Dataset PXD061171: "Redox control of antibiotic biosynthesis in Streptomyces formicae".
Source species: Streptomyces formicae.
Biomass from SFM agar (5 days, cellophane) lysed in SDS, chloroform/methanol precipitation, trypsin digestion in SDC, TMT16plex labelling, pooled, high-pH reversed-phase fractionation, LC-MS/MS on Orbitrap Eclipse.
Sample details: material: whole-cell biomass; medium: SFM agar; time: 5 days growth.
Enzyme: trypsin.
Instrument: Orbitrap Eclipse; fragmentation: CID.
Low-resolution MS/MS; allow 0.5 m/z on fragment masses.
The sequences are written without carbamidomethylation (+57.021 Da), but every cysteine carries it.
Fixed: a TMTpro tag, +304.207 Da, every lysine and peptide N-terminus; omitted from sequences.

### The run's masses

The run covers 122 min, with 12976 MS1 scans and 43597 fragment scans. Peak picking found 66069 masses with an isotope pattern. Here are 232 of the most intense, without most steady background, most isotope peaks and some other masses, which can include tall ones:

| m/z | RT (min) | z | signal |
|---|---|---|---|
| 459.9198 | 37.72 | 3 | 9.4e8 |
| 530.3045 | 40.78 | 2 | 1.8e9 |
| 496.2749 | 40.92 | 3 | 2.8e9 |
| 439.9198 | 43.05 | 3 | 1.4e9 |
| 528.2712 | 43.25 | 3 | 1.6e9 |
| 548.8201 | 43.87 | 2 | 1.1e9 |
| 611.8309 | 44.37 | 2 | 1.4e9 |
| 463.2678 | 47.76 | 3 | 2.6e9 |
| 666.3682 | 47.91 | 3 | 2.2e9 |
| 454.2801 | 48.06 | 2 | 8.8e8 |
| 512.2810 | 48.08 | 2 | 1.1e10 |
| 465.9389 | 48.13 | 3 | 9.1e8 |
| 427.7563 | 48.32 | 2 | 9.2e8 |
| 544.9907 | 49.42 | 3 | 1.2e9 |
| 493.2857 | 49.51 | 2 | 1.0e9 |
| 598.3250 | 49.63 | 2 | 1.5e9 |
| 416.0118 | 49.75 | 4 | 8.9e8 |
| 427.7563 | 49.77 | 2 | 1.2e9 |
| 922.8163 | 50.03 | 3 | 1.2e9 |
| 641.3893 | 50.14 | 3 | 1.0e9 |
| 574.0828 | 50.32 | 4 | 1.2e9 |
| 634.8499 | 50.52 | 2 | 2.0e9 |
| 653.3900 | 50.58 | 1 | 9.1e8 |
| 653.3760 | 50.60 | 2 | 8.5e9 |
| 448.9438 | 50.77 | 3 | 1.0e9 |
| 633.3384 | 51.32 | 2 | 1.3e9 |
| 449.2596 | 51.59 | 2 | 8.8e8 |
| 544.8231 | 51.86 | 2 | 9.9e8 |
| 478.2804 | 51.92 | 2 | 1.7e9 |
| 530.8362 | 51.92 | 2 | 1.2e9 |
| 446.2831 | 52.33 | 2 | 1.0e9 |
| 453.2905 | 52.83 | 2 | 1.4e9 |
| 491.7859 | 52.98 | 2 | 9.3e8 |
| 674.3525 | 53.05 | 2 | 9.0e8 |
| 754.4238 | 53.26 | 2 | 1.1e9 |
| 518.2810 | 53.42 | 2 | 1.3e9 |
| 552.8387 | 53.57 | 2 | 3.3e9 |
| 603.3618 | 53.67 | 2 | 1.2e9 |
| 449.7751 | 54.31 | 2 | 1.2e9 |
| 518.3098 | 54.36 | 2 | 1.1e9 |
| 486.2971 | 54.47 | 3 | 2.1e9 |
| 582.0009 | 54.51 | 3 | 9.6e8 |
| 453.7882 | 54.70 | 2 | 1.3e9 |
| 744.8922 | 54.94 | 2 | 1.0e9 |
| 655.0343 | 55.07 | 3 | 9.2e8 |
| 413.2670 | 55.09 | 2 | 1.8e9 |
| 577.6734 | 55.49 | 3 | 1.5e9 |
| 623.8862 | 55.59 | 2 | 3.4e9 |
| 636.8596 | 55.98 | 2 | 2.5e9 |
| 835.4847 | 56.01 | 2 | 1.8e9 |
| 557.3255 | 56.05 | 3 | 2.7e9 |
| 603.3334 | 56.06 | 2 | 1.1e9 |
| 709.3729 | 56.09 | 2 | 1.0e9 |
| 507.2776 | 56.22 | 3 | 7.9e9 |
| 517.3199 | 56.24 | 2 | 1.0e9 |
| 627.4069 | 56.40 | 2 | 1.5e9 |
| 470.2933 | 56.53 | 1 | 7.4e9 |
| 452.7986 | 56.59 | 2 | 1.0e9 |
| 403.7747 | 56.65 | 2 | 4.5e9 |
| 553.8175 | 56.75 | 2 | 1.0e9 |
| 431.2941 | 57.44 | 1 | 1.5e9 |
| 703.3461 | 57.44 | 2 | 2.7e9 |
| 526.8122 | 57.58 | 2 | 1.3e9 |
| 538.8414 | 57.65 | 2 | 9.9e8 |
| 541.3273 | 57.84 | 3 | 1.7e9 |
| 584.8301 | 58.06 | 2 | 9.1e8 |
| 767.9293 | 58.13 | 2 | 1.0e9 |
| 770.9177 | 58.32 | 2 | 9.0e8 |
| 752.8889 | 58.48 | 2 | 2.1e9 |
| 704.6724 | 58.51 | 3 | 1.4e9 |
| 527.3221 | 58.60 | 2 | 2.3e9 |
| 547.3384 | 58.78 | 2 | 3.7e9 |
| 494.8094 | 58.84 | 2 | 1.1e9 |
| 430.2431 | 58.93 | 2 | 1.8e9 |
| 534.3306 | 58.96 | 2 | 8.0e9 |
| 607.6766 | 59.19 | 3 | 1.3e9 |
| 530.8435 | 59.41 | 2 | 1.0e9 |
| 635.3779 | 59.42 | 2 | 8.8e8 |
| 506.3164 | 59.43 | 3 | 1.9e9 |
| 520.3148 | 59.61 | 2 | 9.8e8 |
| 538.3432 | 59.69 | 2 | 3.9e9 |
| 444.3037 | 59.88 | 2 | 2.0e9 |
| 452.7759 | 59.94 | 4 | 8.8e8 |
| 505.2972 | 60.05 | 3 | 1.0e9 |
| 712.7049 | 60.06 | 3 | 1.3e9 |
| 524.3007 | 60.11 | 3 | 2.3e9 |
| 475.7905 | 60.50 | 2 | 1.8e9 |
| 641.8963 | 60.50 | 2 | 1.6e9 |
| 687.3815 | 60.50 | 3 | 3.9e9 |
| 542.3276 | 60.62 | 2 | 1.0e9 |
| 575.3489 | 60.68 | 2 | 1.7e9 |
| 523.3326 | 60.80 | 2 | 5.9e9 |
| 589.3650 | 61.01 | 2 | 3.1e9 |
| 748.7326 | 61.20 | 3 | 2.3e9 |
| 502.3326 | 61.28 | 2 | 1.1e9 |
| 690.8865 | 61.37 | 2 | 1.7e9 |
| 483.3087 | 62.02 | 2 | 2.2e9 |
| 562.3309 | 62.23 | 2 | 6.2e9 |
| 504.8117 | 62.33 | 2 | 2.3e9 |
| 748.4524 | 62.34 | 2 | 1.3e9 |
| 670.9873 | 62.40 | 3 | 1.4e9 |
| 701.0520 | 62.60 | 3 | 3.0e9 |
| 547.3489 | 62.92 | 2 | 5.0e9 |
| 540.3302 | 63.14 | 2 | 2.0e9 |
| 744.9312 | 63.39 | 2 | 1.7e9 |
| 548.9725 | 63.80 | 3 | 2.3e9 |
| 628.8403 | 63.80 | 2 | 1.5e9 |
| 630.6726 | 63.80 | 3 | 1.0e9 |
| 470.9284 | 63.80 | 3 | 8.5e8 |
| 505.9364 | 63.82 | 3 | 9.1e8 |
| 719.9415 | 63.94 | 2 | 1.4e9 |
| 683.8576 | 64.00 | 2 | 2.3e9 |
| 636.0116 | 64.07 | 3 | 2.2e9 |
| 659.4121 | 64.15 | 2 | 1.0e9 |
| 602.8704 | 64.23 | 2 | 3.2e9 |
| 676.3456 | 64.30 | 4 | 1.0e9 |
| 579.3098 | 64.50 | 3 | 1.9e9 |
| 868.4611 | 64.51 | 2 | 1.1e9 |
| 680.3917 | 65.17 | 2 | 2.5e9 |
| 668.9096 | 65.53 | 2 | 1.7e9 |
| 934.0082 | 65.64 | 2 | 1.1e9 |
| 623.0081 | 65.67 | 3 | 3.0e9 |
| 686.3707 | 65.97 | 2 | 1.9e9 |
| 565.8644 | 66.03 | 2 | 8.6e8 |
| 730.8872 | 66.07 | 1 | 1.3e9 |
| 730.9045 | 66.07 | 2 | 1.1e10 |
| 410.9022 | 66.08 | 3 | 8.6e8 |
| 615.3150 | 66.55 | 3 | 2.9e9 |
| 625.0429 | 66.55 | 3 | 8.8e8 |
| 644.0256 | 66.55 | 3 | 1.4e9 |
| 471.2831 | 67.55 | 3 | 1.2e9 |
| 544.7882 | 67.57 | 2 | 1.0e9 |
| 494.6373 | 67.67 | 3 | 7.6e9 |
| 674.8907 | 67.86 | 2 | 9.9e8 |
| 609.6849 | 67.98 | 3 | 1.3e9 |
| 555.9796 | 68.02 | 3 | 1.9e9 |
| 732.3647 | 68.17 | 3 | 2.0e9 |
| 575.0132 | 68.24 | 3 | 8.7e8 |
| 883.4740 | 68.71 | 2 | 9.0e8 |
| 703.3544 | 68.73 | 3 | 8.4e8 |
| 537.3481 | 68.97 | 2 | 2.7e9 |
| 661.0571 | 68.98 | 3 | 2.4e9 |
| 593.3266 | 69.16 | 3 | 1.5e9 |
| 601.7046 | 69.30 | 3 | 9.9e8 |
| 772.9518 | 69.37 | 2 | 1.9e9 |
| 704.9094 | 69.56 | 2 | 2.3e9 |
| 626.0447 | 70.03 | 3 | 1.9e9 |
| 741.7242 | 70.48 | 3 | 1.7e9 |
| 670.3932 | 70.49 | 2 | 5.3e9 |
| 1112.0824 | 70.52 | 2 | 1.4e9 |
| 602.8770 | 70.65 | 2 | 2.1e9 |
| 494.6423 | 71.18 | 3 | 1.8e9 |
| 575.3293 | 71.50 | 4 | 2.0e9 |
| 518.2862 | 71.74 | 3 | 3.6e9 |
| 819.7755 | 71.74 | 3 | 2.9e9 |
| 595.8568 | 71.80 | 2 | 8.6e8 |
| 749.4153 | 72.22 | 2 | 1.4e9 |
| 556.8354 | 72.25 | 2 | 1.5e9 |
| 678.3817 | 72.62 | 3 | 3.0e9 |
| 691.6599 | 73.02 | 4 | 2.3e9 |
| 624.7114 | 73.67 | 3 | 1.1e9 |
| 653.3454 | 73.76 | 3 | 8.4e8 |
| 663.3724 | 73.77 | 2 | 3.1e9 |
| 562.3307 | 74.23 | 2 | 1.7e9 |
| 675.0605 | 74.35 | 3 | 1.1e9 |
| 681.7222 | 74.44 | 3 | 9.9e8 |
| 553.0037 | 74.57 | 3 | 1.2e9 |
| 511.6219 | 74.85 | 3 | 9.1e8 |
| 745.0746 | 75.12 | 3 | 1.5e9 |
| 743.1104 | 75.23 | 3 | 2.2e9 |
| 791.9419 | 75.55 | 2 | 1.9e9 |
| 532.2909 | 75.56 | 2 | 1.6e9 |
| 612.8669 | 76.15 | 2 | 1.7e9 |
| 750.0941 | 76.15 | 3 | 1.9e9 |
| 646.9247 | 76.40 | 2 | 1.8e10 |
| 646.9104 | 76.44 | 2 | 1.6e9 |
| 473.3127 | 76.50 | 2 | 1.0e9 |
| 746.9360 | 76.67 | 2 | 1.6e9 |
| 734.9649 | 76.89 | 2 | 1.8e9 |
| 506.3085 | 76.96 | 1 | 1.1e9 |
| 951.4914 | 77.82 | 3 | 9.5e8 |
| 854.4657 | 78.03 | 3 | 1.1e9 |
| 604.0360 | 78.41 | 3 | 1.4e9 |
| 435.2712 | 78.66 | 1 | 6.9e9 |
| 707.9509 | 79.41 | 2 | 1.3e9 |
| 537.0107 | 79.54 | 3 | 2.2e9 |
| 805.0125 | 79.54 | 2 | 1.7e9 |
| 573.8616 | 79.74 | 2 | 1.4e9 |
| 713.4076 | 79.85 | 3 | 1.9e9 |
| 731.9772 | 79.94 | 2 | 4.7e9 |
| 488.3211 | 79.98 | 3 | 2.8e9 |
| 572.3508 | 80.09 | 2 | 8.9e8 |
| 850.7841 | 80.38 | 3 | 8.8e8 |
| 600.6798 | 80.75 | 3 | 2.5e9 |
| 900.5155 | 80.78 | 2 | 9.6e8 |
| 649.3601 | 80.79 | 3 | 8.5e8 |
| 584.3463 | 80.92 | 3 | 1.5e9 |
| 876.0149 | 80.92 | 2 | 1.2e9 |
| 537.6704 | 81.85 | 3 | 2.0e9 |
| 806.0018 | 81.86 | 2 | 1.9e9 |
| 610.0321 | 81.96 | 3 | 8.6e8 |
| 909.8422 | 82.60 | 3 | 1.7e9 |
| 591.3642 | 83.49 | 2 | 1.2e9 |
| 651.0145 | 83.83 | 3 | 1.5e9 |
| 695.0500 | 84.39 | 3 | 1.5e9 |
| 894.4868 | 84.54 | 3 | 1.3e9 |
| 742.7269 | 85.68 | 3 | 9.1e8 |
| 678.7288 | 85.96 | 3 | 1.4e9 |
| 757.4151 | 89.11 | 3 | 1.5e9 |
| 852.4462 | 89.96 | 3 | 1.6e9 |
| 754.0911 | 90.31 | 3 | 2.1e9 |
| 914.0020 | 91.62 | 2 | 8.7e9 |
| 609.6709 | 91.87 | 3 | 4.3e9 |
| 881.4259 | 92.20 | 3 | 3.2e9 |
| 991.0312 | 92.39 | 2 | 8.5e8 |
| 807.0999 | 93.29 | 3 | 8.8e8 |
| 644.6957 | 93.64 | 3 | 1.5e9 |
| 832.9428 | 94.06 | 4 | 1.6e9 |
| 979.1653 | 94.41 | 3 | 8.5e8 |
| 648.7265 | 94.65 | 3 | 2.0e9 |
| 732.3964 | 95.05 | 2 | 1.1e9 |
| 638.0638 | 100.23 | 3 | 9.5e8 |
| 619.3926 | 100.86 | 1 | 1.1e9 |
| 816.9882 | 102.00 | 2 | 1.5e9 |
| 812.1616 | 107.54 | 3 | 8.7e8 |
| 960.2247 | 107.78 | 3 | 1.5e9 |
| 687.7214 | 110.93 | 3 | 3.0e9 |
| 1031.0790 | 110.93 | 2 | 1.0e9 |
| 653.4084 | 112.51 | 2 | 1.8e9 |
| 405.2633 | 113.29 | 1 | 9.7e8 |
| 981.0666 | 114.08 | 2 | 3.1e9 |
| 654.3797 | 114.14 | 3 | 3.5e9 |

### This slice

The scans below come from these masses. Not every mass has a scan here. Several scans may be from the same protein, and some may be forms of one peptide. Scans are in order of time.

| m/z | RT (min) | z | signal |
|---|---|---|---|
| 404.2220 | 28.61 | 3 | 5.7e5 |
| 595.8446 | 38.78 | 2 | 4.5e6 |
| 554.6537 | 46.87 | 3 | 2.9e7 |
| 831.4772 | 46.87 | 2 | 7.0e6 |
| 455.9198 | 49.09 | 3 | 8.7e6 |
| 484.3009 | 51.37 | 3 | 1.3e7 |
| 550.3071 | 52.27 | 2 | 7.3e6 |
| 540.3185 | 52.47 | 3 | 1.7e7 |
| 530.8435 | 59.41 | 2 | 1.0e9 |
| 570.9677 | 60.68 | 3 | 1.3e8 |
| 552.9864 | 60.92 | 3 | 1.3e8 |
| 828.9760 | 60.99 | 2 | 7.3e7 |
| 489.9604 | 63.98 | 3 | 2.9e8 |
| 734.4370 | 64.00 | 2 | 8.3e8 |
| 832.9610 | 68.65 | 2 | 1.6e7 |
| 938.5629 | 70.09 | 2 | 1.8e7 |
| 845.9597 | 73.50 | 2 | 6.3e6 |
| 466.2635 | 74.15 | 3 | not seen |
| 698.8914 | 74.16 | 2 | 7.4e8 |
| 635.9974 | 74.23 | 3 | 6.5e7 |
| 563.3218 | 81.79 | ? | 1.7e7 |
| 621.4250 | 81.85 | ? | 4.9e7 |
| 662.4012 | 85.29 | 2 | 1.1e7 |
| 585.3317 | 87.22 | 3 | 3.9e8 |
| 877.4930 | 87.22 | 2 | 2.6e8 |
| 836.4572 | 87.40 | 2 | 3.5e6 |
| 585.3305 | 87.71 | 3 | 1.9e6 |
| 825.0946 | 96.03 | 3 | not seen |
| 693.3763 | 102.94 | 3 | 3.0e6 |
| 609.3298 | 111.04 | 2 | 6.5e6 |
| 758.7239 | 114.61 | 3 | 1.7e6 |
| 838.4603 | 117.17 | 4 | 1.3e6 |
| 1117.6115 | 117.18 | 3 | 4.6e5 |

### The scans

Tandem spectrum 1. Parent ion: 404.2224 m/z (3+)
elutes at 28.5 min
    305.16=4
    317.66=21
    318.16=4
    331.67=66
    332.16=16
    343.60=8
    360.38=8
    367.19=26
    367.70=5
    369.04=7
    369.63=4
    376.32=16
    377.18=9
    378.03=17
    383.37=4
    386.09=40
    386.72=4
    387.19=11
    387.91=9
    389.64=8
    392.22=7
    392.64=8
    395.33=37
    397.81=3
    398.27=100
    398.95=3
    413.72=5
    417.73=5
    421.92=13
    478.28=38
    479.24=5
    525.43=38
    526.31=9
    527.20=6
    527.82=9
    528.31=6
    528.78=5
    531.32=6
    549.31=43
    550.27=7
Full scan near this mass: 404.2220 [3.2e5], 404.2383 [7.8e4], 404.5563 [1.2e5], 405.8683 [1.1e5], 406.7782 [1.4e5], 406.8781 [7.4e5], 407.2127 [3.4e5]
Peak identities: 478.28 -> y4, 549.31 -> y5 +A, 343.60 -> y6²⁺ +H, 525.43 -> b2 +GY, 331.67 -> b3²⁺ +H, 367.19 -> b4²⁺ +A, 398.27 -> precursor-H2O³⁺, 479.24 -> y4+i, 526.31 -> b2+i, 550.27 -> y5+i
Sequence: GYHATTTR
Probability correct: 85%
Protein: TetR family transcriptional regulator (J4032_24320, A0ABY3WUH8)

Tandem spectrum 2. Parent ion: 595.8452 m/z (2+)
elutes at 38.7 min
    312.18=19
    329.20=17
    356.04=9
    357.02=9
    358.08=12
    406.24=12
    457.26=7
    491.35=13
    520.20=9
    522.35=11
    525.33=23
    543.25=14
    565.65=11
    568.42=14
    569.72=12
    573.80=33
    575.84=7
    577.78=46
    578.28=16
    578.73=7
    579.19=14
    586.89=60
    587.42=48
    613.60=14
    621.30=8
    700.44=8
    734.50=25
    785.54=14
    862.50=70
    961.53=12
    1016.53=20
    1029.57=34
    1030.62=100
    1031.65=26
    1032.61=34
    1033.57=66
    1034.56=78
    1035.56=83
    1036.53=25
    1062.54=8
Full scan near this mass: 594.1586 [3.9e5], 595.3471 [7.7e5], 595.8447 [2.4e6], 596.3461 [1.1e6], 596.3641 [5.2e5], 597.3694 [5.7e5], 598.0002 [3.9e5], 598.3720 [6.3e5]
Peak identities: 329.20 -> y3 +PGR, 457.26 -> y4 +Q, 785.54 -> y7 +NTI, 406.24 -> b1 +T, 520.20 -> b2 +N, 621.30 -> b3 +T, 734.50 -> b4 +I, 862.50 -> b5 +Q, 1016.53 -> b7 +PG, 312.18 -> y3-NH3, 586.89 -> precursor-H2O²⁺
Sequence: TNTIQPGR
Probability correct: 99%
Protein: Probable allantoicase (alc, A0A291QJ86)

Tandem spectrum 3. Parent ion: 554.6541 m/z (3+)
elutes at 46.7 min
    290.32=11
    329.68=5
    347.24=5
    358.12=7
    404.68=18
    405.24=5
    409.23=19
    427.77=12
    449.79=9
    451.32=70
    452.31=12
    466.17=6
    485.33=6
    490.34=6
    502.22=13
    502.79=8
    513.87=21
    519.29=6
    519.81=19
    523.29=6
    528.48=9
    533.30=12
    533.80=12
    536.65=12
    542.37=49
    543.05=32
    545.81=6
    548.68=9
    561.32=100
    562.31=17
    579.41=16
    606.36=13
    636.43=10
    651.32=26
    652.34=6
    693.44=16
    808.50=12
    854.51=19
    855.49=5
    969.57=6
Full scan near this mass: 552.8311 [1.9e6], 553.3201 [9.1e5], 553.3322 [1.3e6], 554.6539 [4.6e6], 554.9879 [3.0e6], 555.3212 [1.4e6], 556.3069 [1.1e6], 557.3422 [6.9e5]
Peak identities: 451.32 -> y1 +K, 579.41 -> y2 +Q, 290.32 -> y2²⁺, 636.43 -> y3 +G, 693.44 -> y4 +G, 347.24 -> y4²⁺, 808.50 -> y5 +D, 502.79 -> y7²⁺ +PV, 651.32 -> y11²⁺, 490.34 -> b3 +GAG, 561.32 -> b4 +A, 329.68 -> b5²⁺ +P, 854.51 -> b7 +PV, 427.77 -> b7²⁺, 969.57 -> b8 +D, 485.33 -> b8²⁺, 513.87 -> b9²⁺ +G, 542.37 -> b10²⁺ +G, 533.30 -> b10-H2O²⁺ or a4, 606.36 -> b11²⁺ or y10-H2O²⁺, 548.68 -> precursor-H2O³⁺, 452.31 -> y1+i, 562.31 -> b4+i, 855.49 -> b7+i
Sequence: GAGAPPVDGGQK
Probability correct: 99%
Protein: Small secreted protein (KY5_4363, A0A291QCF2)

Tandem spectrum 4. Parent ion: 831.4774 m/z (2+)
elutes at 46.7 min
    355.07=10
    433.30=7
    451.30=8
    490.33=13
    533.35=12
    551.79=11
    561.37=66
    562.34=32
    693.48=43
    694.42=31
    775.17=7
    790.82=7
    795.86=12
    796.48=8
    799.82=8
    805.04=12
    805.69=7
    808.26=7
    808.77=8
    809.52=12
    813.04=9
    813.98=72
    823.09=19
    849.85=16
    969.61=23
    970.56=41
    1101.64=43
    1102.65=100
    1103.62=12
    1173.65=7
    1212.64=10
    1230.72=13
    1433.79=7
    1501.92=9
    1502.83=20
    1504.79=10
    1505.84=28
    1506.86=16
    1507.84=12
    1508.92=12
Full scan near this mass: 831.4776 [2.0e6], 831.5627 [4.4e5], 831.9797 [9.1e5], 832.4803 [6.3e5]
Same neutral mass as scan 3, at another charge and at about the same time. The peaks in common include that scan's b3, b4, b8, y1 and y4.
Peak identities: 451.30 -> y1 +K, 693.48 -> y4 +GGQ, 1101.64 -> y8, 551.79 -> y8²⁺, 490.33 -> b3 +GAG, 561.37 -> b4 +A, 969.61 -> b8, 1212.64 -> y10-NH3, 533.35 -> a4, 562.34 -> b4+i
Sequence: GAGAPPVDGGQK
Probability correct: 99%
Protein: Small secreted protein (KY5_4363, A0A291QCF2)

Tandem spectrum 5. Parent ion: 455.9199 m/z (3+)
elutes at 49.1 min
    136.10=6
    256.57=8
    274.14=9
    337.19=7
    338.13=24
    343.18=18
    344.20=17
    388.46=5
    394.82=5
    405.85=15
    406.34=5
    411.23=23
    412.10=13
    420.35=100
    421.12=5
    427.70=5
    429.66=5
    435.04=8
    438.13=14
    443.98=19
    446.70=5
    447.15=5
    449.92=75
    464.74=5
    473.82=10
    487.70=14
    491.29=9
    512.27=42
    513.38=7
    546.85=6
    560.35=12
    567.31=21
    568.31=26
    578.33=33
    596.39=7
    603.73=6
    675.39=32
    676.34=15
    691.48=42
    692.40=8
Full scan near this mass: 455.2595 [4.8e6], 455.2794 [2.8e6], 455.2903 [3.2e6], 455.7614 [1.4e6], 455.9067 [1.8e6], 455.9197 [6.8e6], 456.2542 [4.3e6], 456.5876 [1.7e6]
Peak identities: 274.14 -> y2 +VR, 411.23 -> y3 +H, 512.27 -> y4 +T, 256.57 -> y4²⁺, 675.39 -> y5 +Y, 338.13 -> y5²⁺, 394.82 -> y6²⁺ +L, 438.13 -> y7²⁺ +S, 473.82 -> y8²⁺ +A, 420.35 -> b1 +D, 491.29 -> b2 +A, 578.33 -> b3 +S, 691.48 -> b4 +L, 427.70 -> b5²⁺ +Y, 546.85 -> b7²⁺ +TH, 596.39 -> b8²⁺ +V, 464.74 -> y8-H2O²⁺, 560.35 -> b3-H2O, 337.19 -> b4-H2O²⁺, 449.92 -> precursor-H2O³⁺, 136.10 -> immonium Y, 513.38 -> y4+i, 676.34 -> y5+i, 692.40 -> b4+i
Sequence: DASLYTHVR
Probability correct: 99%
Protein: TetR-family transcriptional regulator (KY5_0114c, A0A291Q0N6)

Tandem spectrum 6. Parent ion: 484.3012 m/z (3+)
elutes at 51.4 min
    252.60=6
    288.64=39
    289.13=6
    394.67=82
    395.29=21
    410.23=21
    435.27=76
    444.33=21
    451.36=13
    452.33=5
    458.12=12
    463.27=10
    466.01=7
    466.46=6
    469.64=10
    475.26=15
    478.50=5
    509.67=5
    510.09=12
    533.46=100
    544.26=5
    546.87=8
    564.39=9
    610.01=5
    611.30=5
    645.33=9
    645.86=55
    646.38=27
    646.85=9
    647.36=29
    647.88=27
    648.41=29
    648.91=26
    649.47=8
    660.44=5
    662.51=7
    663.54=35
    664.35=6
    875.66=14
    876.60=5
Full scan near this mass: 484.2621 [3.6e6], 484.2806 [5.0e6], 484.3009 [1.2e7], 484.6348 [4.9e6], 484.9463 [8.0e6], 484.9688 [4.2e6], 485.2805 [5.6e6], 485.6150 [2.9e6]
Peak identities: 451.36 -> y1 +K, 564.39 -> y2 +L, 663.54 -> y3 +V, 875.66 -> y5 +PD, 288.64 -> b2²⁺ +RD, 394.67 -> b4²⁺ +PD, 444.33 -> b5²⁺ +V, 435.27 -> b5-H2O²⁺, 645.33 -> a3 or y3-H2O, 478.50 -> precursor-H2O³⁺, 452.33 -> y1+i, 664.35 -> y3+i, 876.60 -> y5+i
Sequence: RDPDVLK
Probability correct: 75%
Protein: 4'-phosphopantetheinyl transferase entD (KY5_0438, A0A291Q1T9), if the peptide is right

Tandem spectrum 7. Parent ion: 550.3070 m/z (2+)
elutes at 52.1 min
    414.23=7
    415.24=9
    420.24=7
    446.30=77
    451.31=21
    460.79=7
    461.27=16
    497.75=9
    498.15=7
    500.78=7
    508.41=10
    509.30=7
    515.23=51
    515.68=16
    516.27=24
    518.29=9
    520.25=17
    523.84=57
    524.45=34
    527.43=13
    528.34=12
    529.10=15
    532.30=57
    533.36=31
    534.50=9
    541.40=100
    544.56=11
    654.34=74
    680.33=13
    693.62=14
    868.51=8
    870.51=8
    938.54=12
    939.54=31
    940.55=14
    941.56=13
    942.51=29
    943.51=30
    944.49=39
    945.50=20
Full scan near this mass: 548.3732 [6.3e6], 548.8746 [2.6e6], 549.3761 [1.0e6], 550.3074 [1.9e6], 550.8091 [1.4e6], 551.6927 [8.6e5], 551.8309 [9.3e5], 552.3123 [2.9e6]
Peak identities: 446.30 -> y4, 654.34 -> b3 +AYD, 868.51 -> b5 +LT, 541.40 -> precursor-H2O²⁺
Sequence: AYDLTGR
Probability correct: 70%
Protein: 3-oxoacyl-[acyl-carrier protein] reductase (KY5_5885c, A0A291QHI1), if the peptide is right

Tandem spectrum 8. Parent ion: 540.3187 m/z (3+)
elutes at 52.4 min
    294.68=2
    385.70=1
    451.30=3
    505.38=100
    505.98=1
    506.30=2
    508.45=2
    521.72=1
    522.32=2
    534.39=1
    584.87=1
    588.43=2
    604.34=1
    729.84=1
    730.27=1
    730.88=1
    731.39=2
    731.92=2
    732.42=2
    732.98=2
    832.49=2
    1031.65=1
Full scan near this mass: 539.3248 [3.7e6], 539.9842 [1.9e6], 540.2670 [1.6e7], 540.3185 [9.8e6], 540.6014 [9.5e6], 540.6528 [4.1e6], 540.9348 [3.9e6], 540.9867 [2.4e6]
Peak identities: 451.30 -> y1 +K, 588.43 -> y2 +H, 294.68 -> y2²⁺, 604.34 -> b3 +VAE, 832.49 -> b5 +ID
Sequence: VAEIDQAHK
Probability correct: 80%
Protein: Chorismate synthase (aroC, A0A291Q388), if the peptide is right

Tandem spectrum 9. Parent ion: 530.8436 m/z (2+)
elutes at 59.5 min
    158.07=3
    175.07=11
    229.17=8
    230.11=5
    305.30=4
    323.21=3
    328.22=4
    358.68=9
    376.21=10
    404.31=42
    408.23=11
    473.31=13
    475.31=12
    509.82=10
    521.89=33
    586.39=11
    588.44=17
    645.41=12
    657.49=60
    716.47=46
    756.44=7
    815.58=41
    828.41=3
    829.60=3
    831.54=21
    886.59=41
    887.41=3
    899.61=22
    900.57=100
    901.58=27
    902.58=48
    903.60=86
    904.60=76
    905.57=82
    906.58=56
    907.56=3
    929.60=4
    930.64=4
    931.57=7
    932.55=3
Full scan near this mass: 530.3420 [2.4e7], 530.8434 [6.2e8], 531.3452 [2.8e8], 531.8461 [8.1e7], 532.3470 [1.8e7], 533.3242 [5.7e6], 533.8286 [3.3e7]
Peak identities: 175.07 -> y1 +R, 473.31 -> y5, 586.39 -> y6 +L, 657.49 -> y7 +A, 404.31 -> b1 +V, 475.31 -> b2 +A, 588.44 -> b3 +L, 645.41 -> b4 +G, 716.47 -> b5 +A, 815.58 -> b6 +V, 886.59 -> b7 +A, 158.07 -> y1-NH3, 229.17 -> y2-NH3, 328.22 -> y3-NH3, 376.21 -> a1, 521.89 -> precursor-H2O²⁺, 887.41 -> b7+i
Sequence: VALGAVAR
Probability correct: 99%
Protein: Chorismate synthase (aroC, A0A291Q388)

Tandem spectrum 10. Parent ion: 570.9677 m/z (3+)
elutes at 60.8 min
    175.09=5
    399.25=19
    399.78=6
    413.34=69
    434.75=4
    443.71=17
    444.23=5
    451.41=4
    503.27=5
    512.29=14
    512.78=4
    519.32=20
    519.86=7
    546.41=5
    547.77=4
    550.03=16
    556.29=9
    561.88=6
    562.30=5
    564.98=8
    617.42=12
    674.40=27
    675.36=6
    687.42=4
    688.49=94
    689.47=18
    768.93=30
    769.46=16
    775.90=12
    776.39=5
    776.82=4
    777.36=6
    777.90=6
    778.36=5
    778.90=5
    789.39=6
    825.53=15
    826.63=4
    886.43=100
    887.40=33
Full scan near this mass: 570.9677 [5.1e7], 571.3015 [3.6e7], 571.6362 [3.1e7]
Peak identities: 175.09 -> y1 +R, 674.40 -> y5, 789.39 -> y6 +D, 886.43 -> y7 +P, 443.71 -> y7²⁺, 512.29 -> y8²⁺ +H, 547.77 -> y9²⁺ +A, 546.41 -> b3 +ALG, 617.42 -> b4 +A, 688.49 -> b5 +A, 825.53 -> b6 +H, 413.34 -> b6²⁺, 519.32 -> b8²⁺ +PD, 768.93 -> b12²⁺, 556.29 -> y4-NH3, 434.75 -> y7-H2O²⁺, 503.27 -> y8-H2O²⁺, 564.98 -> precursor-H2O³⁺, 675.36 -> y5+i, 689.47 -> b5+i, 826.63 -> b6+i, 887.40 -> y7+i
Sequence: ALGAAHPDTPWDR
Probability correct: 99%
Protein: 4'-phosphopantetheinyl transferase entD (KY5_0438, A0A291Q1T9)

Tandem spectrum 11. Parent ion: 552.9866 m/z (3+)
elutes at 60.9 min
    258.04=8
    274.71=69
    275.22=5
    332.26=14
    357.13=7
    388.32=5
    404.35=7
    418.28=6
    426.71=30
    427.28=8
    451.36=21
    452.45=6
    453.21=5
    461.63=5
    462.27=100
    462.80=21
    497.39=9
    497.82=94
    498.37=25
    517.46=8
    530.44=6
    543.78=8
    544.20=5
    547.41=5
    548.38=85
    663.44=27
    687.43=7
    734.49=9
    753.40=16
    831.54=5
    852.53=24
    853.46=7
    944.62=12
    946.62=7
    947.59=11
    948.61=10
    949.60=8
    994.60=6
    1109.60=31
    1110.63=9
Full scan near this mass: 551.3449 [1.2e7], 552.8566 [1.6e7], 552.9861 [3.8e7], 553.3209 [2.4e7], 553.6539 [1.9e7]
Peak identities: 451.36 -> y1 +K, 548.38 -> y2 +P, 274.71 -> y2²⁺, 663.44 -> y3 +D, 332.26 -> y3²⁺, 734.49 -> y4 +A, 517.46 -> y7²⁺ +EVA, 404.35 -> b1 +V, 753.40 -> b4 +YGE, 852.53 -> b5 +V, 426.71 -> b5²⁺, 462.27 -> b6²⁺ +A, 994.60 -> b7 +A, 497.82 -> b7²⁺, 1109.60 -> b8 +D, 530.44 -> y2-H2O, 452.45 -> y1+i, 853.46 -> b5+i, 1110.63 -> b8+i
Sequence: VYGEVAADPK
Probability correct: 99%
Protein: Probable allantoicase (alc, A0A291QJ86)

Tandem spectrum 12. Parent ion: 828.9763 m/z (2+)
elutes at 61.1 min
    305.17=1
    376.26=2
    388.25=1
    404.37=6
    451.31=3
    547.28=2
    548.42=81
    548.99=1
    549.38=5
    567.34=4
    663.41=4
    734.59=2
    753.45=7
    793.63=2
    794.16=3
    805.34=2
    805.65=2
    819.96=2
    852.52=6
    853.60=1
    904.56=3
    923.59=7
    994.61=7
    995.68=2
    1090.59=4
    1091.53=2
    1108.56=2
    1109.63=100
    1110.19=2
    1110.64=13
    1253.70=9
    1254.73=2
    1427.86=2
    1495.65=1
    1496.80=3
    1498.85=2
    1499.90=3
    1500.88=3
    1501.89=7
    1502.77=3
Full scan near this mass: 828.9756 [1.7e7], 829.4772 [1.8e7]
The same neutral mass as scan 11, in a different charge state and at about the same time. Shared peaks include that scan's b4, b5, b7, b8, y1, y2, y3 and y4.
Peak identities: 451.31 -> y1 +K, 548.42 -> y2 +P, 663.41 -> y3 +D, 734.59 -> y4 +A, 904.56 -> y6 +VA, 1090.59 -> y8 +GE, 1253.70 -> y9 +Y, 404.37 -> b1 +V, 567.34 -> b2 +Y, 753.45 -> b4 +GE, 852.52 -> b5 +V, 923.59 -> b6 +A, 994.61 -> b7 +A, 1109.63 -> b8 +D, 853.60 -> b5+i, 995.68 -> b7+i, 1254.73 -> y9+i
Sequence: VYGEVAADPK
Probability correct: 99%
Protein: Probable allantoicase (alc, A0A291QJ86)

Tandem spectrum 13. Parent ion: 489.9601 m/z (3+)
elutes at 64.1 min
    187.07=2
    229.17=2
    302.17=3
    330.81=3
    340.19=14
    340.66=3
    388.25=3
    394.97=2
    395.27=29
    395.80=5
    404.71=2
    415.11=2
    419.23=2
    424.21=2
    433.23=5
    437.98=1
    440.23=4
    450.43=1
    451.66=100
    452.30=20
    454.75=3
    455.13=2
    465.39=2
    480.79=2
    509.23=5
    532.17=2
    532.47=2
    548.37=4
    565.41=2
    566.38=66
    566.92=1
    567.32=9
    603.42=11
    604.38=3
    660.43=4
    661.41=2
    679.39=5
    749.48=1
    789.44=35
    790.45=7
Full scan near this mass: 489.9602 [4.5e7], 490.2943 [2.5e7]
Peak identities: 566.38 -> y2 +DK, 679.39 -> y3 +L, 340.19 -> y3²⁺, 404.71 -> y4²⁺ +E, 433.23 -> y5²⁺ +G, 532.47 -> b2 +NI, 603.42 -> b3 +A, 660.43 -> b4 +G, 330.81 -> b4²⁺, 789.44 -> b5 +E, 395.27 -> b5²⁺, 451.66 -> b6²⁺ +L, 509.23 -> b7²⁺ +D, 548.37 -> y2-H2O, 604.38 -> b3+i
Sequence: NIAGELDK
Probability correct: 99%
Protein: Small secreted protein (KY5_4363, A0A291QCF2)

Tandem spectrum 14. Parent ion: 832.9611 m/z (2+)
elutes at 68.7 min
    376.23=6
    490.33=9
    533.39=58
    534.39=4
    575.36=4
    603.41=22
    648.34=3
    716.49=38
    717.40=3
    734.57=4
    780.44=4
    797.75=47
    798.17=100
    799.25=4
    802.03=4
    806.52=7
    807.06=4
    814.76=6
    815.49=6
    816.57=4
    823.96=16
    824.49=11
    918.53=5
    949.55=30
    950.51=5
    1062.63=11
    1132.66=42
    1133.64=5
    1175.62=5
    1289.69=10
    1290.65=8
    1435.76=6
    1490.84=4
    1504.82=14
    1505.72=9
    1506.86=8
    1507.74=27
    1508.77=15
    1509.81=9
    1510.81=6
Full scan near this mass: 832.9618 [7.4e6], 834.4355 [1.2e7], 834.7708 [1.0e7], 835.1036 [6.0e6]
Peak identities: 533.39 -> y5, 648.34 -> y6 +D, 949.55 -> y9 +DSV, 1062.63 -> y10 +L, 1175.62 -> y11 +L, 1289.69 -> y12 +N, 376.23 -> b1 +A, 490.33 -> b2 +N, 603.41 -> b3 +L, 716.49 -> b4 +L, 918.53 -> b6 +DS, 1132.66 -> b8 +VD, 1490.84 -> b12, 575.36 -> a3, 823.96 -> precursor-H2O²⁺, 534.39 -> y5+i, 717.40 -> b4+i, 950.51 -> y9+i, 1133.64 -> b8+i
Sequence: ANLLDSVDSASLR
Probability correct: 99%
Protein: Large ribosomal subunit protein bL19 (rplS, A0A291QGZ9)

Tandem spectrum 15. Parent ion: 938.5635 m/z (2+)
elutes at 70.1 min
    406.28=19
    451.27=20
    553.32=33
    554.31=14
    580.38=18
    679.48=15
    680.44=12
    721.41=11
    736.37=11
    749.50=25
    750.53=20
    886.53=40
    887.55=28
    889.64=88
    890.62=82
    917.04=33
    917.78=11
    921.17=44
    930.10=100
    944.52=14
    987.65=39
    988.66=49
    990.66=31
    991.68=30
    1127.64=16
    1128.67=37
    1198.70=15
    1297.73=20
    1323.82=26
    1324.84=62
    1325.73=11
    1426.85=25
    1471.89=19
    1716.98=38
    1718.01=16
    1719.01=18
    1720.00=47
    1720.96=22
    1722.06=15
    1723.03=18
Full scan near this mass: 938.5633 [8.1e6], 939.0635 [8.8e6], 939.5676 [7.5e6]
Peak identities: 451.27 -> y1 +K, 580.38 -> y2 +E, 679.48 -> y3 +V, 889.64 -> y5 +PI, 990.66 -> y6 +T, 1127.64 -> y7 +H, 1323.82 -> y9 +PV, 736.37 -> y10²⁺ +F, 406.28 -> b1 +T, 553.32 -> b2 +F, 749.50 -> b4 +PV, 886.53 -> b5 +H, 987.65 -> b6 +T, 721.41 -> a4, 554.31 -> b2+i, 887.55 -> b5+i
Sequence: TFPVHTPIVEK
Probability correct: 99%
Protein: Large ribosomal subunit protein bL19 (rplS, A0A291QGZ9)

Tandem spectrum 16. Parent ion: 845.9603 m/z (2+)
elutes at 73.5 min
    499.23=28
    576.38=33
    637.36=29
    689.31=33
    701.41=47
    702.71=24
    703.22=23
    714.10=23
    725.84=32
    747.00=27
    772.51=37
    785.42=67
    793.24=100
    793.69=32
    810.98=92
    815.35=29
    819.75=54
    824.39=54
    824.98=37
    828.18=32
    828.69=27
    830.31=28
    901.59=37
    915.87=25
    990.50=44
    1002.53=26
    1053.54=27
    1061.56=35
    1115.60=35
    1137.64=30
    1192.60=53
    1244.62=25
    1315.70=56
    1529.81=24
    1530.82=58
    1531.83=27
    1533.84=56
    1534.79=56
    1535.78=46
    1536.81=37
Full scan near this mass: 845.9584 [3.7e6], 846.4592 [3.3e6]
Peak identities: 499.23 -> y4, 701.41 -> y6 +AM, 830.31 -> y7 +E, 901.59 -> y8 +A, 1002.53 -> y9 +T, 1115.60 -> y10 +L, 1244.62 -> y11 +E, 1315.70 -> y12 +A, 576.38 -> b3 +AAE, 689.31 -> b4 +L, 990.50 -> b7 +TAE, 1061.56 -> b8 +A, 1192.60 -> b9 +M, 772.51 -> b5-H2O
Sequence: AAELTAEAMPNLR
Probability correct: 99%
Protein: Phosphate transport regulator (KY5_3814c, A0A291QB18)

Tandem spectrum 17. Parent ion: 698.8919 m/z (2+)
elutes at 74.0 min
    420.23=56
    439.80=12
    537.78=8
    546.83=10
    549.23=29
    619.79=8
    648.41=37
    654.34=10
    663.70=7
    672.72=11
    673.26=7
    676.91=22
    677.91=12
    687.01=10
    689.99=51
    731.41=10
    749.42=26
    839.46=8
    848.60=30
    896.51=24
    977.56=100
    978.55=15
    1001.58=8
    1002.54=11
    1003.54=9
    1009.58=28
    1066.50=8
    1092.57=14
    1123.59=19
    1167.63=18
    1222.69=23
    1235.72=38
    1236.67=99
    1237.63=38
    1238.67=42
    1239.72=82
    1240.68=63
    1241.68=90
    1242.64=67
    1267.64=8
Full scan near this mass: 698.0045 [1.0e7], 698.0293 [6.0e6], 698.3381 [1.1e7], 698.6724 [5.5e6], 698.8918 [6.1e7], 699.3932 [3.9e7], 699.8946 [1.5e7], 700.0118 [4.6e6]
Peak identities: 848.60 -> y8, 977.56 -> y9 +E, 420.23 -> b1 +D, 549.23 -> b2 +E, 896.51 -> b5 +VTF, 1009.58 -> b6 +L, 1066.50 -> b7 +G, 1123.59 -> b8 +G, 1222.69 -> b9 +V, 648.41 -> y6 or b3, 731.41 -> b4-H2O or y7-H2O, 749.42 -> b4 or y7, 689.99 -> precursor-H2O²⁺, 978.55 -> y9+i
Sequence: DEVTFLGGVR
Probability correct: 99%
Protein: Chorismate synthase (aroC, A0A291Q388)

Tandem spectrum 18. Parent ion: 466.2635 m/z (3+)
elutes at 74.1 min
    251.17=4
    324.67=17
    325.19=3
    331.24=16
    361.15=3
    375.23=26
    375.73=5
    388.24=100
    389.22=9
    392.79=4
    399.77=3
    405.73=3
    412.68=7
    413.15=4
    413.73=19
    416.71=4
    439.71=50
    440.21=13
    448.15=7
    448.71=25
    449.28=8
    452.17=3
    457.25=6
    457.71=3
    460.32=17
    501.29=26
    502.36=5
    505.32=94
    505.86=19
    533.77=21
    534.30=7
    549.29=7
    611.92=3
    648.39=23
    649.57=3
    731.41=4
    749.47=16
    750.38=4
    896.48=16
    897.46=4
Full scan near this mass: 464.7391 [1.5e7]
Peak identities: 331.24 -> y3 +GVR, 388.24 -> y4 +G, 501.29 -> y5 +L, 251.17 -> y5²⁺, 324.67 -> y6²⁺ +F, 375.23 -> y7²⁺ +T, 549.29 -> b2 +DE, 896.48 -> b5 +VTF, 448.71 -> b5²⁺, 505.32 -> b6²⁺ +L, 533.77 -> b7²⁺ +G, 611.92 -> b9²⁺ +GV, 439.71 -> b5-H2O²⁺, 648.39 -> y6 or b3, 749.47 -> y7 or b4, 460.32 -> precursor-H2O³⁺, 389.22 -> y4+i, 502.36 -> y5+i, 897.46 -> b5+i
Sequence: DEVTFLGGVR
Probability correct: 99%
Protein: Chorismate synthase (aroC, A0A291Q388)

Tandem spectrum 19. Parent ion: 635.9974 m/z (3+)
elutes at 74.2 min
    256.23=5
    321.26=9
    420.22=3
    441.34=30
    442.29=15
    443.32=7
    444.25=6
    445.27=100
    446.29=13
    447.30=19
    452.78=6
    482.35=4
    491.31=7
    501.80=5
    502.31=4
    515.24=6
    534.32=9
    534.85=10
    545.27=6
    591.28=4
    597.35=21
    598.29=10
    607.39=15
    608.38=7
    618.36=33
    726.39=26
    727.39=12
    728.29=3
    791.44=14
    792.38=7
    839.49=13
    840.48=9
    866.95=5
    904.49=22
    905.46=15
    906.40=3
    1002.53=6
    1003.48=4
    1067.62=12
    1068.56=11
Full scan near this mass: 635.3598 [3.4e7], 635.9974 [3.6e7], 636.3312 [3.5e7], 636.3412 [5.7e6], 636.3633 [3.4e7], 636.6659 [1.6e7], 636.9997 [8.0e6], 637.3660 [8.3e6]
Peak identities: 482.35 -> y4, 597.35 -> y5 +D, 726.39 -> y6 +E, 839.49 -> y7 +L, 420.22 -> y7²⁺, 1002.53 -> y8 +Y, 501.80 -> y8²⁺, 491.31 -> b1 +W, 791.44 -> b4 +QGD, 904.49 -> b5 +L, 452.78 -> b5²⁺, 1067.62 -> b6 +Y, 534.32 -> b6²⁺, 598.29 -> y5+i, 727.39 -> y6+i, 792.38 -> b4+i, 905.46 -> b5+i, 1003.48 -> y8+i
Sequence: WQGDLYLEDGLHR
Probability correct: 99%
Protein: Type II toxin-antitoxin system VapB family antitoxin (J4032_35685, A0ABY3WTW7)

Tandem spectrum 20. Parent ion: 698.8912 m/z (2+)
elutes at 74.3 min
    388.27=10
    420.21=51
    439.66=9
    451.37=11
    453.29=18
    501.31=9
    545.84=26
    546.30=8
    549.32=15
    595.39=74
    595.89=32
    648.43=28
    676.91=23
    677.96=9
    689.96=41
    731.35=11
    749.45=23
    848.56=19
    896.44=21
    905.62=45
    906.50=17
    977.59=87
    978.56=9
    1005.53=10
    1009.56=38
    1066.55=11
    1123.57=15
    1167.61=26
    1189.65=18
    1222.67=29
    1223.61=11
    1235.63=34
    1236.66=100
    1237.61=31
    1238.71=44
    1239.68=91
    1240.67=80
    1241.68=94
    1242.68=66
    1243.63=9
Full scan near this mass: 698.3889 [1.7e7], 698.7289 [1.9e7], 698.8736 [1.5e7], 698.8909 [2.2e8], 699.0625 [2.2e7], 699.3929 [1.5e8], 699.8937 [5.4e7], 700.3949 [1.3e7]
The same neutral mass as scan 18, in a different charge state and at about the same time. The peaks in common include scan 18's b2, b5, y4 and y5.
Peak identities: 388.27 -> y4, 501.31 -> y5 +L, 848.56 -> y8 +VTF, 977.59 -> y9 +E, 420.21 -> b1 +D, 549.32 -> b2 +E, 896.44 -> b5 +VTF, 1009.56 -> b6 +L, 1066.55 -> b7 +G, 1123.57 -> b8 +G, 1222.67 -> b9 +V, 648.43 -> b3 or y6, 731.35 -> b4-H2O or y7-H2O, 749.45 -> b4 or y7, 689.96 -> precursor-H2O²⁺, 978.56 -> y9+i, 1223.61 -> b9+i
Sequence: DEVTFLGGVR
Probability correct: 99%
Protein: Chorismate synthase (aroC, A0A291Q388)

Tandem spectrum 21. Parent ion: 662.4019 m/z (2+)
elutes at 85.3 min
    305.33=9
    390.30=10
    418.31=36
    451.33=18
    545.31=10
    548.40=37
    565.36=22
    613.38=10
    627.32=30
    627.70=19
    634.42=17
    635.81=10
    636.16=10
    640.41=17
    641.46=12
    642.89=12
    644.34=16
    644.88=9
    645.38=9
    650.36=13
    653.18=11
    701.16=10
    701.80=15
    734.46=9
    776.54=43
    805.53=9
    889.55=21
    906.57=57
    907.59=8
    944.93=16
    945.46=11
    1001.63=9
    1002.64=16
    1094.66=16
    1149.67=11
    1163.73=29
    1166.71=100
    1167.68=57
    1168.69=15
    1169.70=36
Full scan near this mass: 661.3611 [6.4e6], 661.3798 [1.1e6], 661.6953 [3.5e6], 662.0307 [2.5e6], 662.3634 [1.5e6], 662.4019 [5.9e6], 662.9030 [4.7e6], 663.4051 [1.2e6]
Peak identities: 548.40 -> y4, 734.46 -> y6 +GE, 805.53 -> y7 +A, 906.57 -> y8 +T, 418.31 -> b1 +I, 776.54 -> b5, 889.55 -> b6 +I, 1002.64 -> b7 +L, 1149.67 -> b8 +F, 390.30 -> a1, 907.59 -> y8+i
Sequence: ITAGEILFR
Probability correct: 99%
Protein: Oligopeptide transport system permease protein OppB (KY5_5227, A0A291QFM6)

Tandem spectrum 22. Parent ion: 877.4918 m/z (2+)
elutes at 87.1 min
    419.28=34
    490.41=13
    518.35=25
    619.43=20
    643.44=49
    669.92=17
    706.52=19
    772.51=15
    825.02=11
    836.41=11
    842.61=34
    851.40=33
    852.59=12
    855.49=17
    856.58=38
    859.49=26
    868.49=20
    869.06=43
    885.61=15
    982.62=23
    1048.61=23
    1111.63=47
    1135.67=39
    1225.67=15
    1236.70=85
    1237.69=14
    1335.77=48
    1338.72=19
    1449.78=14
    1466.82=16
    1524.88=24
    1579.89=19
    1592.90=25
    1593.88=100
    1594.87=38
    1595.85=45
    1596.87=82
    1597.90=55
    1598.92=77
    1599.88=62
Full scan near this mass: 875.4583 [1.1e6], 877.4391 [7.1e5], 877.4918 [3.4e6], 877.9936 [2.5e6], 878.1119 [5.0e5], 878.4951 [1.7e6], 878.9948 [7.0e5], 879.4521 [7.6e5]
Peak identities: 643.44 -> y5, 772.51 -> y6 +E, 885.61 -> y7 +L, 1048.61 -> y8 +Y, 1135.67 -> y9 +S, 1236.70 -> y10 +T, 1335.77 -> y11 +V, 419.28 -> b1 +N, 518.35 -> b2 +V, 619.43 -> b3 +T, 706.52 -> b4 +S, 982.62 -> b6 +YL, 1111.63 -> b7 +E, 1225.67 -> b8 +N, 1338.72 -> b9 +L, 1466.82 -> b10 +Q, 1579.89 -> b11 +I, 851.40 -> b5-H2O, 1449.78 -> b10-NH3, 490.41 -> a2, 852.59 -> b5-H2O+i, 1237.69 -> y10+i
Sequence: NVTSYLENLQIR
Probability correct: 99%
Protein: Chorismate synthase (aroC, A0A291Q388)

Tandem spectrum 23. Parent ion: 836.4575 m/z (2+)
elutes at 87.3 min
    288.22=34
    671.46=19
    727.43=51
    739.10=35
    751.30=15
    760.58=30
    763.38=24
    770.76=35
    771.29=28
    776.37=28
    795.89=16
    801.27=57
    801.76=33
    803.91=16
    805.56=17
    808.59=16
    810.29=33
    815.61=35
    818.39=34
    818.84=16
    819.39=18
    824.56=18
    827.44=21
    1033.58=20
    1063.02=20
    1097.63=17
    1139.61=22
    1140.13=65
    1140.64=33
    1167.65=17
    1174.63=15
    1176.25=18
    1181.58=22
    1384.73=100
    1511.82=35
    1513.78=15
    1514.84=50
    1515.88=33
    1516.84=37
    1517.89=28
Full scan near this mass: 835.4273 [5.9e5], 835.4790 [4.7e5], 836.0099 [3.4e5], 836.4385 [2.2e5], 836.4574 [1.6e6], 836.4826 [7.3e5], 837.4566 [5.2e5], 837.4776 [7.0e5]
Peak identities: 288.22 -> y2 +LR, 1181.58 -> y10, 1097.63 -> b7, 1384.73 -> b10 +TAD, 827.44 -> precursor-H2O²⁺
Sequence: SVSVCLFTADLR
Probability correct: 90%
Protein: Deoxyribodipyrimidine photolyase (KY5_4394c, A0A291QCQ9)

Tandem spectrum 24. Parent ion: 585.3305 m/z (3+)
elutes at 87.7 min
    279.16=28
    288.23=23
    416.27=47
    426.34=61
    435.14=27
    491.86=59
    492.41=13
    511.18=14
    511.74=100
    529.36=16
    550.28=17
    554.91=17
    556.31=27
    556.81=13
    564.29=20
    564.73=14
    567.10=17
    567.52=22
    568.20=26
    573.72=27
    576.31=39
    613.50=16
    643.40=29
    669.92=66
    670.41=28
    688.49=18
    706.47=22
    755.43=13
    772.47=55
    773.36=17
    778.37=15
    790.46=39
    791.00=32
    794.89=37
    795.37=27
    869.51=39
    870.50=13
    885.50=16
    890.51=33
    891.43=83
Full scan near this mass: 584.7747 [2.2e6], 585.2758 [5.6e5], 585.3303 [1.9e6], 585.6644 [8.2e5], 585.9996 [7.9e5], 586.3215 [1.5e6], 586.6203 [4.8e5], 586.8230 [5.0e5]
Same neutral mass as scan 22, in a different charge state. The peaks in common include scan 22's b4, y5, y6 and y7.
Peak identities: 288.23 -> y2 +IR, 416.27 -> y3 +Q, 529.36 -> y4 +L, 643.40 -> y5 +N, 772.47 -> y6 +E, 885.50 -> y7 +L, 568.20 -> y9²⁺ +SY, 706.47 -> b4, 869.51 -> b5 +Y, 491.86 -> b6²⁺ +L, 556.31 -> b7²⁺ +E, 613.50 -> b8²⁺ +N, 669.92 -> b9²⁺ +L, 790.46 -> b11²⁺ +QI, 755.43 -> y6-NH3, 688.49 -> b4-H2O, 773.36 -> y6+i, 870.50 -> b5+i
Sequence: NVTSYLENLQIR
Probability correct: 99%
Protein: Chorismate synthase (aroC, A0A291Q388)

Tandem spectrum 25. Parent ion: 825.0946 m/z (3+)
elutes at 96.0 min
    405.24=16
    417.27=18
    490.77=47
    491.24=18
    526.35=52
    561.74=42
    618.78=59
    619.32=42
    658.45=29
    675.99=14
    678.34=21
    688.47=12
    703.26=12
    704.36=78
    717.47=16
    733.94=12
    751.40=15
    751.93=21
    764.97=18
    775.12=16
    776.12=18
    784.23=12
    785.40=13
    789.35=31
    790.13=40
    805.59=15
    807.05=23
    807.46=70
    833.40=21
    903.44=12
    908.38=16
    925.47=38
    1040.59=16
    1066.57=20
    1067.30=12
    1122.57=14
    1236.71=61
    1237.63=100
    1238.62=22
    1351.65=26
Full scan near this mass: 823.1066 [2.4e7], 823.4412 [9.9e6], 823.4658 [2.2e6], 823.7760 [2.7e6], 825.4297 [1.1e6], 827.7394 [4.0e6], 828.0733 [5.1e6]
Peak identities: 658.45 -> y6, 925.47 -> y9 +PAV, 1040.59 -> y10 +D, 1236.71 -> y12 +PV, 618.78 -> y12²⁺, 1351.65 -> y13 +D, 491.24 -> b1 +W, 833.40 -> b4 +DQV, 417.27 -> b4²⁺, 490.77 -> b5²⁺ +M(+15.99), 526.35 -> b6²⁺ +A, 1122.57 -> b7 +A, 1237.63 -> b8 +D, 717.47 -> b10²⁺ +PV, 775.12 -> b11²⁺ +D, 908.38 -> b14²⁺ +PAV, 1238.62 -> b8+i
Sequence: WDQVM(+15.99)AADPVDPAVLADLAR
Probability correct: 90%
Protein: Chorismate synthase (aroC, A0A291Q388)

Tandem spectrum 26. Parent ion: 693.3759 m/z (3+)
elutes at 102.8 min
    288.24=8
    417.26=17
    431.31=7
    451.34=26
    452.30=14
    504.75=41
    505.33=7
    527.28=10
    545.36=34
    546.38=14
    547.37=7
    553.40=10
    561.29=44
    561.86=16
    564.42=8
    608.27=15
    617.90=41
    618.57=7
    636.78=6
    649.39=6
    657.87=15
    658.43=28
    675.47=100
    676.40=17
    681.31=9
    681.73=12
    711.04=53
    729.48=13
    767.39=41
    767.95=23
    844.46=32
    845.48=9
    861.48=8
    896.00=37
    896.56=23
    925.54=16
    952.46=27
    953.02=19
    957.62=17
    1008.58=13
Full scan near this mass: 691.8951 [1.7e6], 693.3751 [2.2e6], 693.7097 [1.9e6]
Peak identities: 288.24 -> y2 +LR, 417.26 -> y3 +E, 545.36 -> y4 +Q, 658.43 -> y5 +I, 729.48 -> y6 +A, 844.46 -> y7 +D, 957.62 -> y8 +L, 861.48 -> b6, 431.31 -> b6²⁺, 1008.58 -> b7 +M(+15.99), 504.75 -> b7²⁺, 561.29 -> b8²⁺ +L, 617.90 -> b9²⁺ +L, 711.04 -> b11²⁺ +DA, 896.00 -> b14²⁺ +IQE, 952.46 -> b15²⁺ +L, 657.87 -> y11-H2O²⁺, 675.47 -> b4 or b10²⁺, 845.48 -> y7+i
Sequence: GAIEADM(+15.99)LLDAIQELR
Probability correct: 99%
Protein: Division initiation protein (KY5_1114c, A0A291Q3E7)

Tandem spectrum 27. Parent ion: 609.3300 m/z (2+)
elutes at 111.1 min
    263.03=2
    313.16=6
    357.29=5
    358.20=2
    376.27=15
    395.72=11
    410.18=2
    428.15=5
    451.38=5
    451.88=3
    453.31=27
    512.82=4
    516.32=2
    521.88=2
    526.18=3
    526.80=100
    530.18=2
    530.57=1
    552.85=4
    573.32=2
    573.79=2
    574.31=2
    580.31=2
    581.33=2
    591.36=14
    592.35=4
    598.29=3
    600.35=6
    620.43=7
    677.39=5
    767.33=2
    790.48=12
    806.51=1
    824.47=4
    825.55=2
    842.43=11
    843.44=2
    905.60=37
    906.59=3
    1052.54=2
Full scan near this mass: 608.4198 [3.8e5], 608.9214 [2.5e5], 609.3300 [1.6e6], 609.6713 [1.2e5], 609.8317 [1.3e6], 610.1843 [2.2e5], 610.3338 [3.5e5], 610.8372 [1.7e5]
Peak identities: 313.16 -> y2 +FF, 428.15 -> y3 +D, 598.29 -> y5 +GL, 842.43 -> y7 +PF, 376.27 -> b1 +A, 620.43 -> b3 +PF, 677.39 -> b4 +G, 790.48 -> b5 +L, 905.60 -> b6 +D, 1052.54 -> b7 +F, 580.31 -> y5-H2O, 824.47 -> y7-H2O, 600.35 -> precursor-H2O²⁺, 825.55 -> y7-H2O+i, 843.44 -> y7+i, 906.59 -> b6+i
Sequence: APFGLDFF
Probability correct: 99%
Protein: Putative esterase (KY5_2483, A0A291Q6Z8)

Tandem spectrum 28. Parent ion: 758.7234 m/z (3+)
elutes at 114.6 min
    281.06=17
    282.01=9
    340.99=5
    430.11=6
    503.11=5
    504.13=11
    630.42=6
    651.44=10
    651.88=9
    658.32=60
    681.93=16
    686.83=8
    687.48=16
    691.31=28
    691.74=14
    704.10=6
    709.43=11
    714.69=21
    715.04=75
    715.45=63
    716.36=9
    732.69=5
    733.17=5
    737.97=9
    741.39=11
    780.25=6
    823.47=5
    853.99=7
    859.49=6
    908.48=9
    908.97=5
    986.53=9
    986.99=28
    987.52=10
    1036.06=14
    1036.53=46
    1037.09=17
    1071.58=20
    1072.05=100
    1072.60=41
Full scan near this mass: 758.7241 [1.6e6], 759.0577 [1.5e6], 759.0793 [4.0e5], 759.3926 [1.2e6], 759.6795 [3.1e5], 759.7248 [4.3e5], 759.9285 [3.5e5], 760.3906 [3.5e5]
Peak identities: 859.49 -> b5, 651.44 -> b9²⁺, 686.83 -> b10²⁺ +A, 780.25 -> b12²⁺ +DA, 986.99 -> b15²⁺ +FEH, 1036.53 -> b16²⁺ +V, 1072.05 -> b17²⁺ +A, 908.97 -> b14-H2O²⁺
Sequence: QIVDVLEEAADAFEHVAN
Probability correct: 80%
Protein: Phosphate transport regulator (KY5_3814c, A0A291QB18), if the peptide is right

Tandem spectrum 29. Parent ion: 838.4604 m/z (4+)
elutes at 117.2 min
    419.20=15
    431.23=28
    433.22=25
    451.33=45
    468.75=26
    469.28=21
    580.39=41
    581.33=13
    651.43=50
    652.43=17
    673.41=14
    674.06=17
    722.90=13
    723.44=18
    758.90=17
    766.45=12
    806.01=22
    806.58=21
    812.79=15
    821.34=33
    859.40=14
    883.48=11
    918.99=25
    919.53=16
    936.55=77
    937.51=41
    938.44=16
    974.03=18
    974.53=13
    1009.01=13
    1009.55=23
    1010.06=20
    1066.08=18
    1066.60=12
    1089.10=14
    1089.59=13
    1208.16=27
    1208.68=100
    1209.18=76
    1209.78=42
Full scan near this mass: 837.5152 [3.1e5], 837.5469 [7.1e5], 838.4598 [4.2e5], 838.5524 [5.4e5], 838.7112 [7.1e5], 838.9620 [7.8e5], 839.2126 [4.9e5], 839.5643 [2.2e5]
Peak identities: 451.33 -> y1 +K, 580.39 -> y2 +E, 651.43 -> y3 +A, 821.34 -> y5 +AV, 936.55 -> y6 +D, 918.99 -> y15²⁺, 1089.10 -> y19²⁺, 766.45 -> b4, 1009.01 -> b18²⁺, 919.53 -> y6-NH3, 468.75 -> y6²⁺ or b6²⁺, 1208.16 -> y22²⁺ or b22²⁺, 581.33 -> y2+i, 652.43 -> y3+i, 937.51 -> y6+i
Sequence: SDVCAVPAAGIVAEAMVALTLADAVAEK
Probability correct: 90%
Protein: Chorismate synthase (aroC, A0A291Q388)

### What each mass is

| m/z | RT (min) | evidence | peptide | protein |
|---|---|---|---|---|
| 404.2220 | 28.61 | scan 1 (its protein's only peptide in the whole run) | GYHATTTR | TetR family transcriptional regulator (A0ABY3WUH8) (rests on one peptide) |
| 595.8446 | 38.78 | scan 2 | TNTIQPGR | alc |
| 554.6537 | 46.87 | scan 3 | GAGAPPVDGGQK | Small secreted protein (A0A291QCF2) |
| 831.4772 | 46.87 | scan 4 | GAGAPPVDGGQK | Small secreted protein (A0A291QCF2) |
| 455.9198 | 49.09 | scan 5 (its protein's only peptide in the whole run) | DASLYTHVR | TetR-family transcriptional regulator (A0A291Q0N6) (rests on one peptide) |
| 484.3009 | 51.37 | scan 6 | RDPDVLK (uncertain) | 4'-phosphopantetheinyl transferase entD (A0A291Q1T9), if the peptide is right |
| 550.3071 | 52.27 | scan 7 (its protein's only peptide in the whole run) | AYDLTGR (uncertain) | 3-oxoacyl-[acyl-carrier protein] reductase (A0A291QHI1), if the peptide is right (rests on one peptide) |
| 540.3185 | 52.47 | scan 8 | VAEIDQAHK (uncertain) | aroC, if the peptide is right |
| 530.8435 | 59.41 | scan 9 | VALGAVAR | aroC |
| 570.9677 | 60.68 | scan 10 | ALGAAHPDTPWDR | 4'-phosphopantetheinyl transferase entD (A0A291Q1T9) |
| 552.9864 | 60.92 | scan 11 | VYGEVAADPK | alc |
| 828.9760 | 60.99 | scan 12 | VYGEVAADPK | alc |
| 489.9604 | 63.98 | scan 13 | NIAGELDK | Small secreted protein (A0A291QCF2) |
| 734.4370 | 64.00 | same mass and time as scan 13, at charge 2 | NIAGELDK | Small secreted protein (A0A291QCF2) |
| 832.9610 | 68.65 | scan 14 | ANLLDSVDSASLR | rplS |
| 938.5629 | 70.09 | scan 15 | TFPVHTPIVEK | rplS |
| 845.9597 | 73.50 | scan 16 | AAELTAEAMPNLR | Phosphate transport regulator (A0A291QB18) |
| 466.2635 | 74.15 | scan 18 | DEVTFLGGVR | aroC |
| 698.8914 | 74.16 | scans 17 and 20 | DEVTFLGGVR | aroC |
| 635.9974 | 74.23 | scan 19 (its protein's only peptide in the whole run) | WQGDLYLEDGLHR | Type II toxin-antitoxin system VapB family antitoxin (A0ABY3WTW7) (rests on one peptide) |
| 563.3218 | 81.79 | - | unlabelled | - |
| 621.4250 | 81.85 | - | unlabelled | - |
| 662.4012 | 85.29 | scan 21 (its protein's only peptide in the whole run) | ITAGEILFR | Oligopeptide transport system permease protein OppB (A0A291QFM6) (rests on one peptide) |
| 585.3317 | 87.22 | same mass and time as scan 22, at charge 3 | NVTSYLENLQIR | aroC |
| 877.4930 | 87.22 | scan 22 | NVTSYLENLQIR | aroC |
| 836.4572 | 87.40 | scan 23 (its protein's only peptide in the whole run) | SVSVCLFTADLR | Deoxyribodipyrimidine photolyase (A0A291QCQ9) (rests on one peptide) |
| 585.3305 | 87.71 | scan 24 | NVTSYLENLQIR | aroC |
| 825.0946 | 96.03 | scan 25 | WDQVM(+15.99)AADPVDPAVLADLAR | aroC |
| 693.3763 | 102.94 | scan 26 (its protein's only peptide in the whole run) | GAIEADM(+15.99)LLDAIQELR | Division initiation protein (A0A291Q3E7) (rests on one peptide) |
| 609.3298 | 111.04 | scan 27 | APFGLDFF | Putative esterase (A0A291Q6Z8) |
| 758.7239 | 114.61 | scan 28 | QIVDVLEEAADAFEHVAN (uncertain) | Phosphate transport regulator (A0A291QB18), if the peptide is right |
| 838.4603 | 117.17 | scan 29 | SDVCAVPAAGIVAEAMVALTLADAVAEK | aroC |
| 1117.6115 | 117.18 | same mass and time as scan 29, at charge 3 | SDVCAVPAAGIVAEAMVALTLADAVAEK | aroC |

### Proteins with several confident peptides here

- Scans 2, 11 and 12: 2 peptides of Probable allantoicase (alc, A0A291QJ86). These scans cover residues 199-208 and 239-246 of its 371 residues.
- Scans 3, 4 and 13: 2 peptides of Small secreted protein (KY5_4363, A0A291QCF2). These scans cover residues 98-109 and 149-156 of its 194 residues.
- Scans 9, 17, 18, 20, 22, 24, 25 and 29: 5 peptides of Chorismate synthase (aroC, A0A291Q388). These scans cover residues 60-69, 90-109, 150-157, 347-374 and 386-397 of its 397 residues. Scan 8 may belong here too.
- Scans 14 and 15: 2 peptides of Large ribosomal subunit protein bL19 (rplS, A0A291QGZ9). These scans cover residues 2-14 and 73-83 of its 116 residues.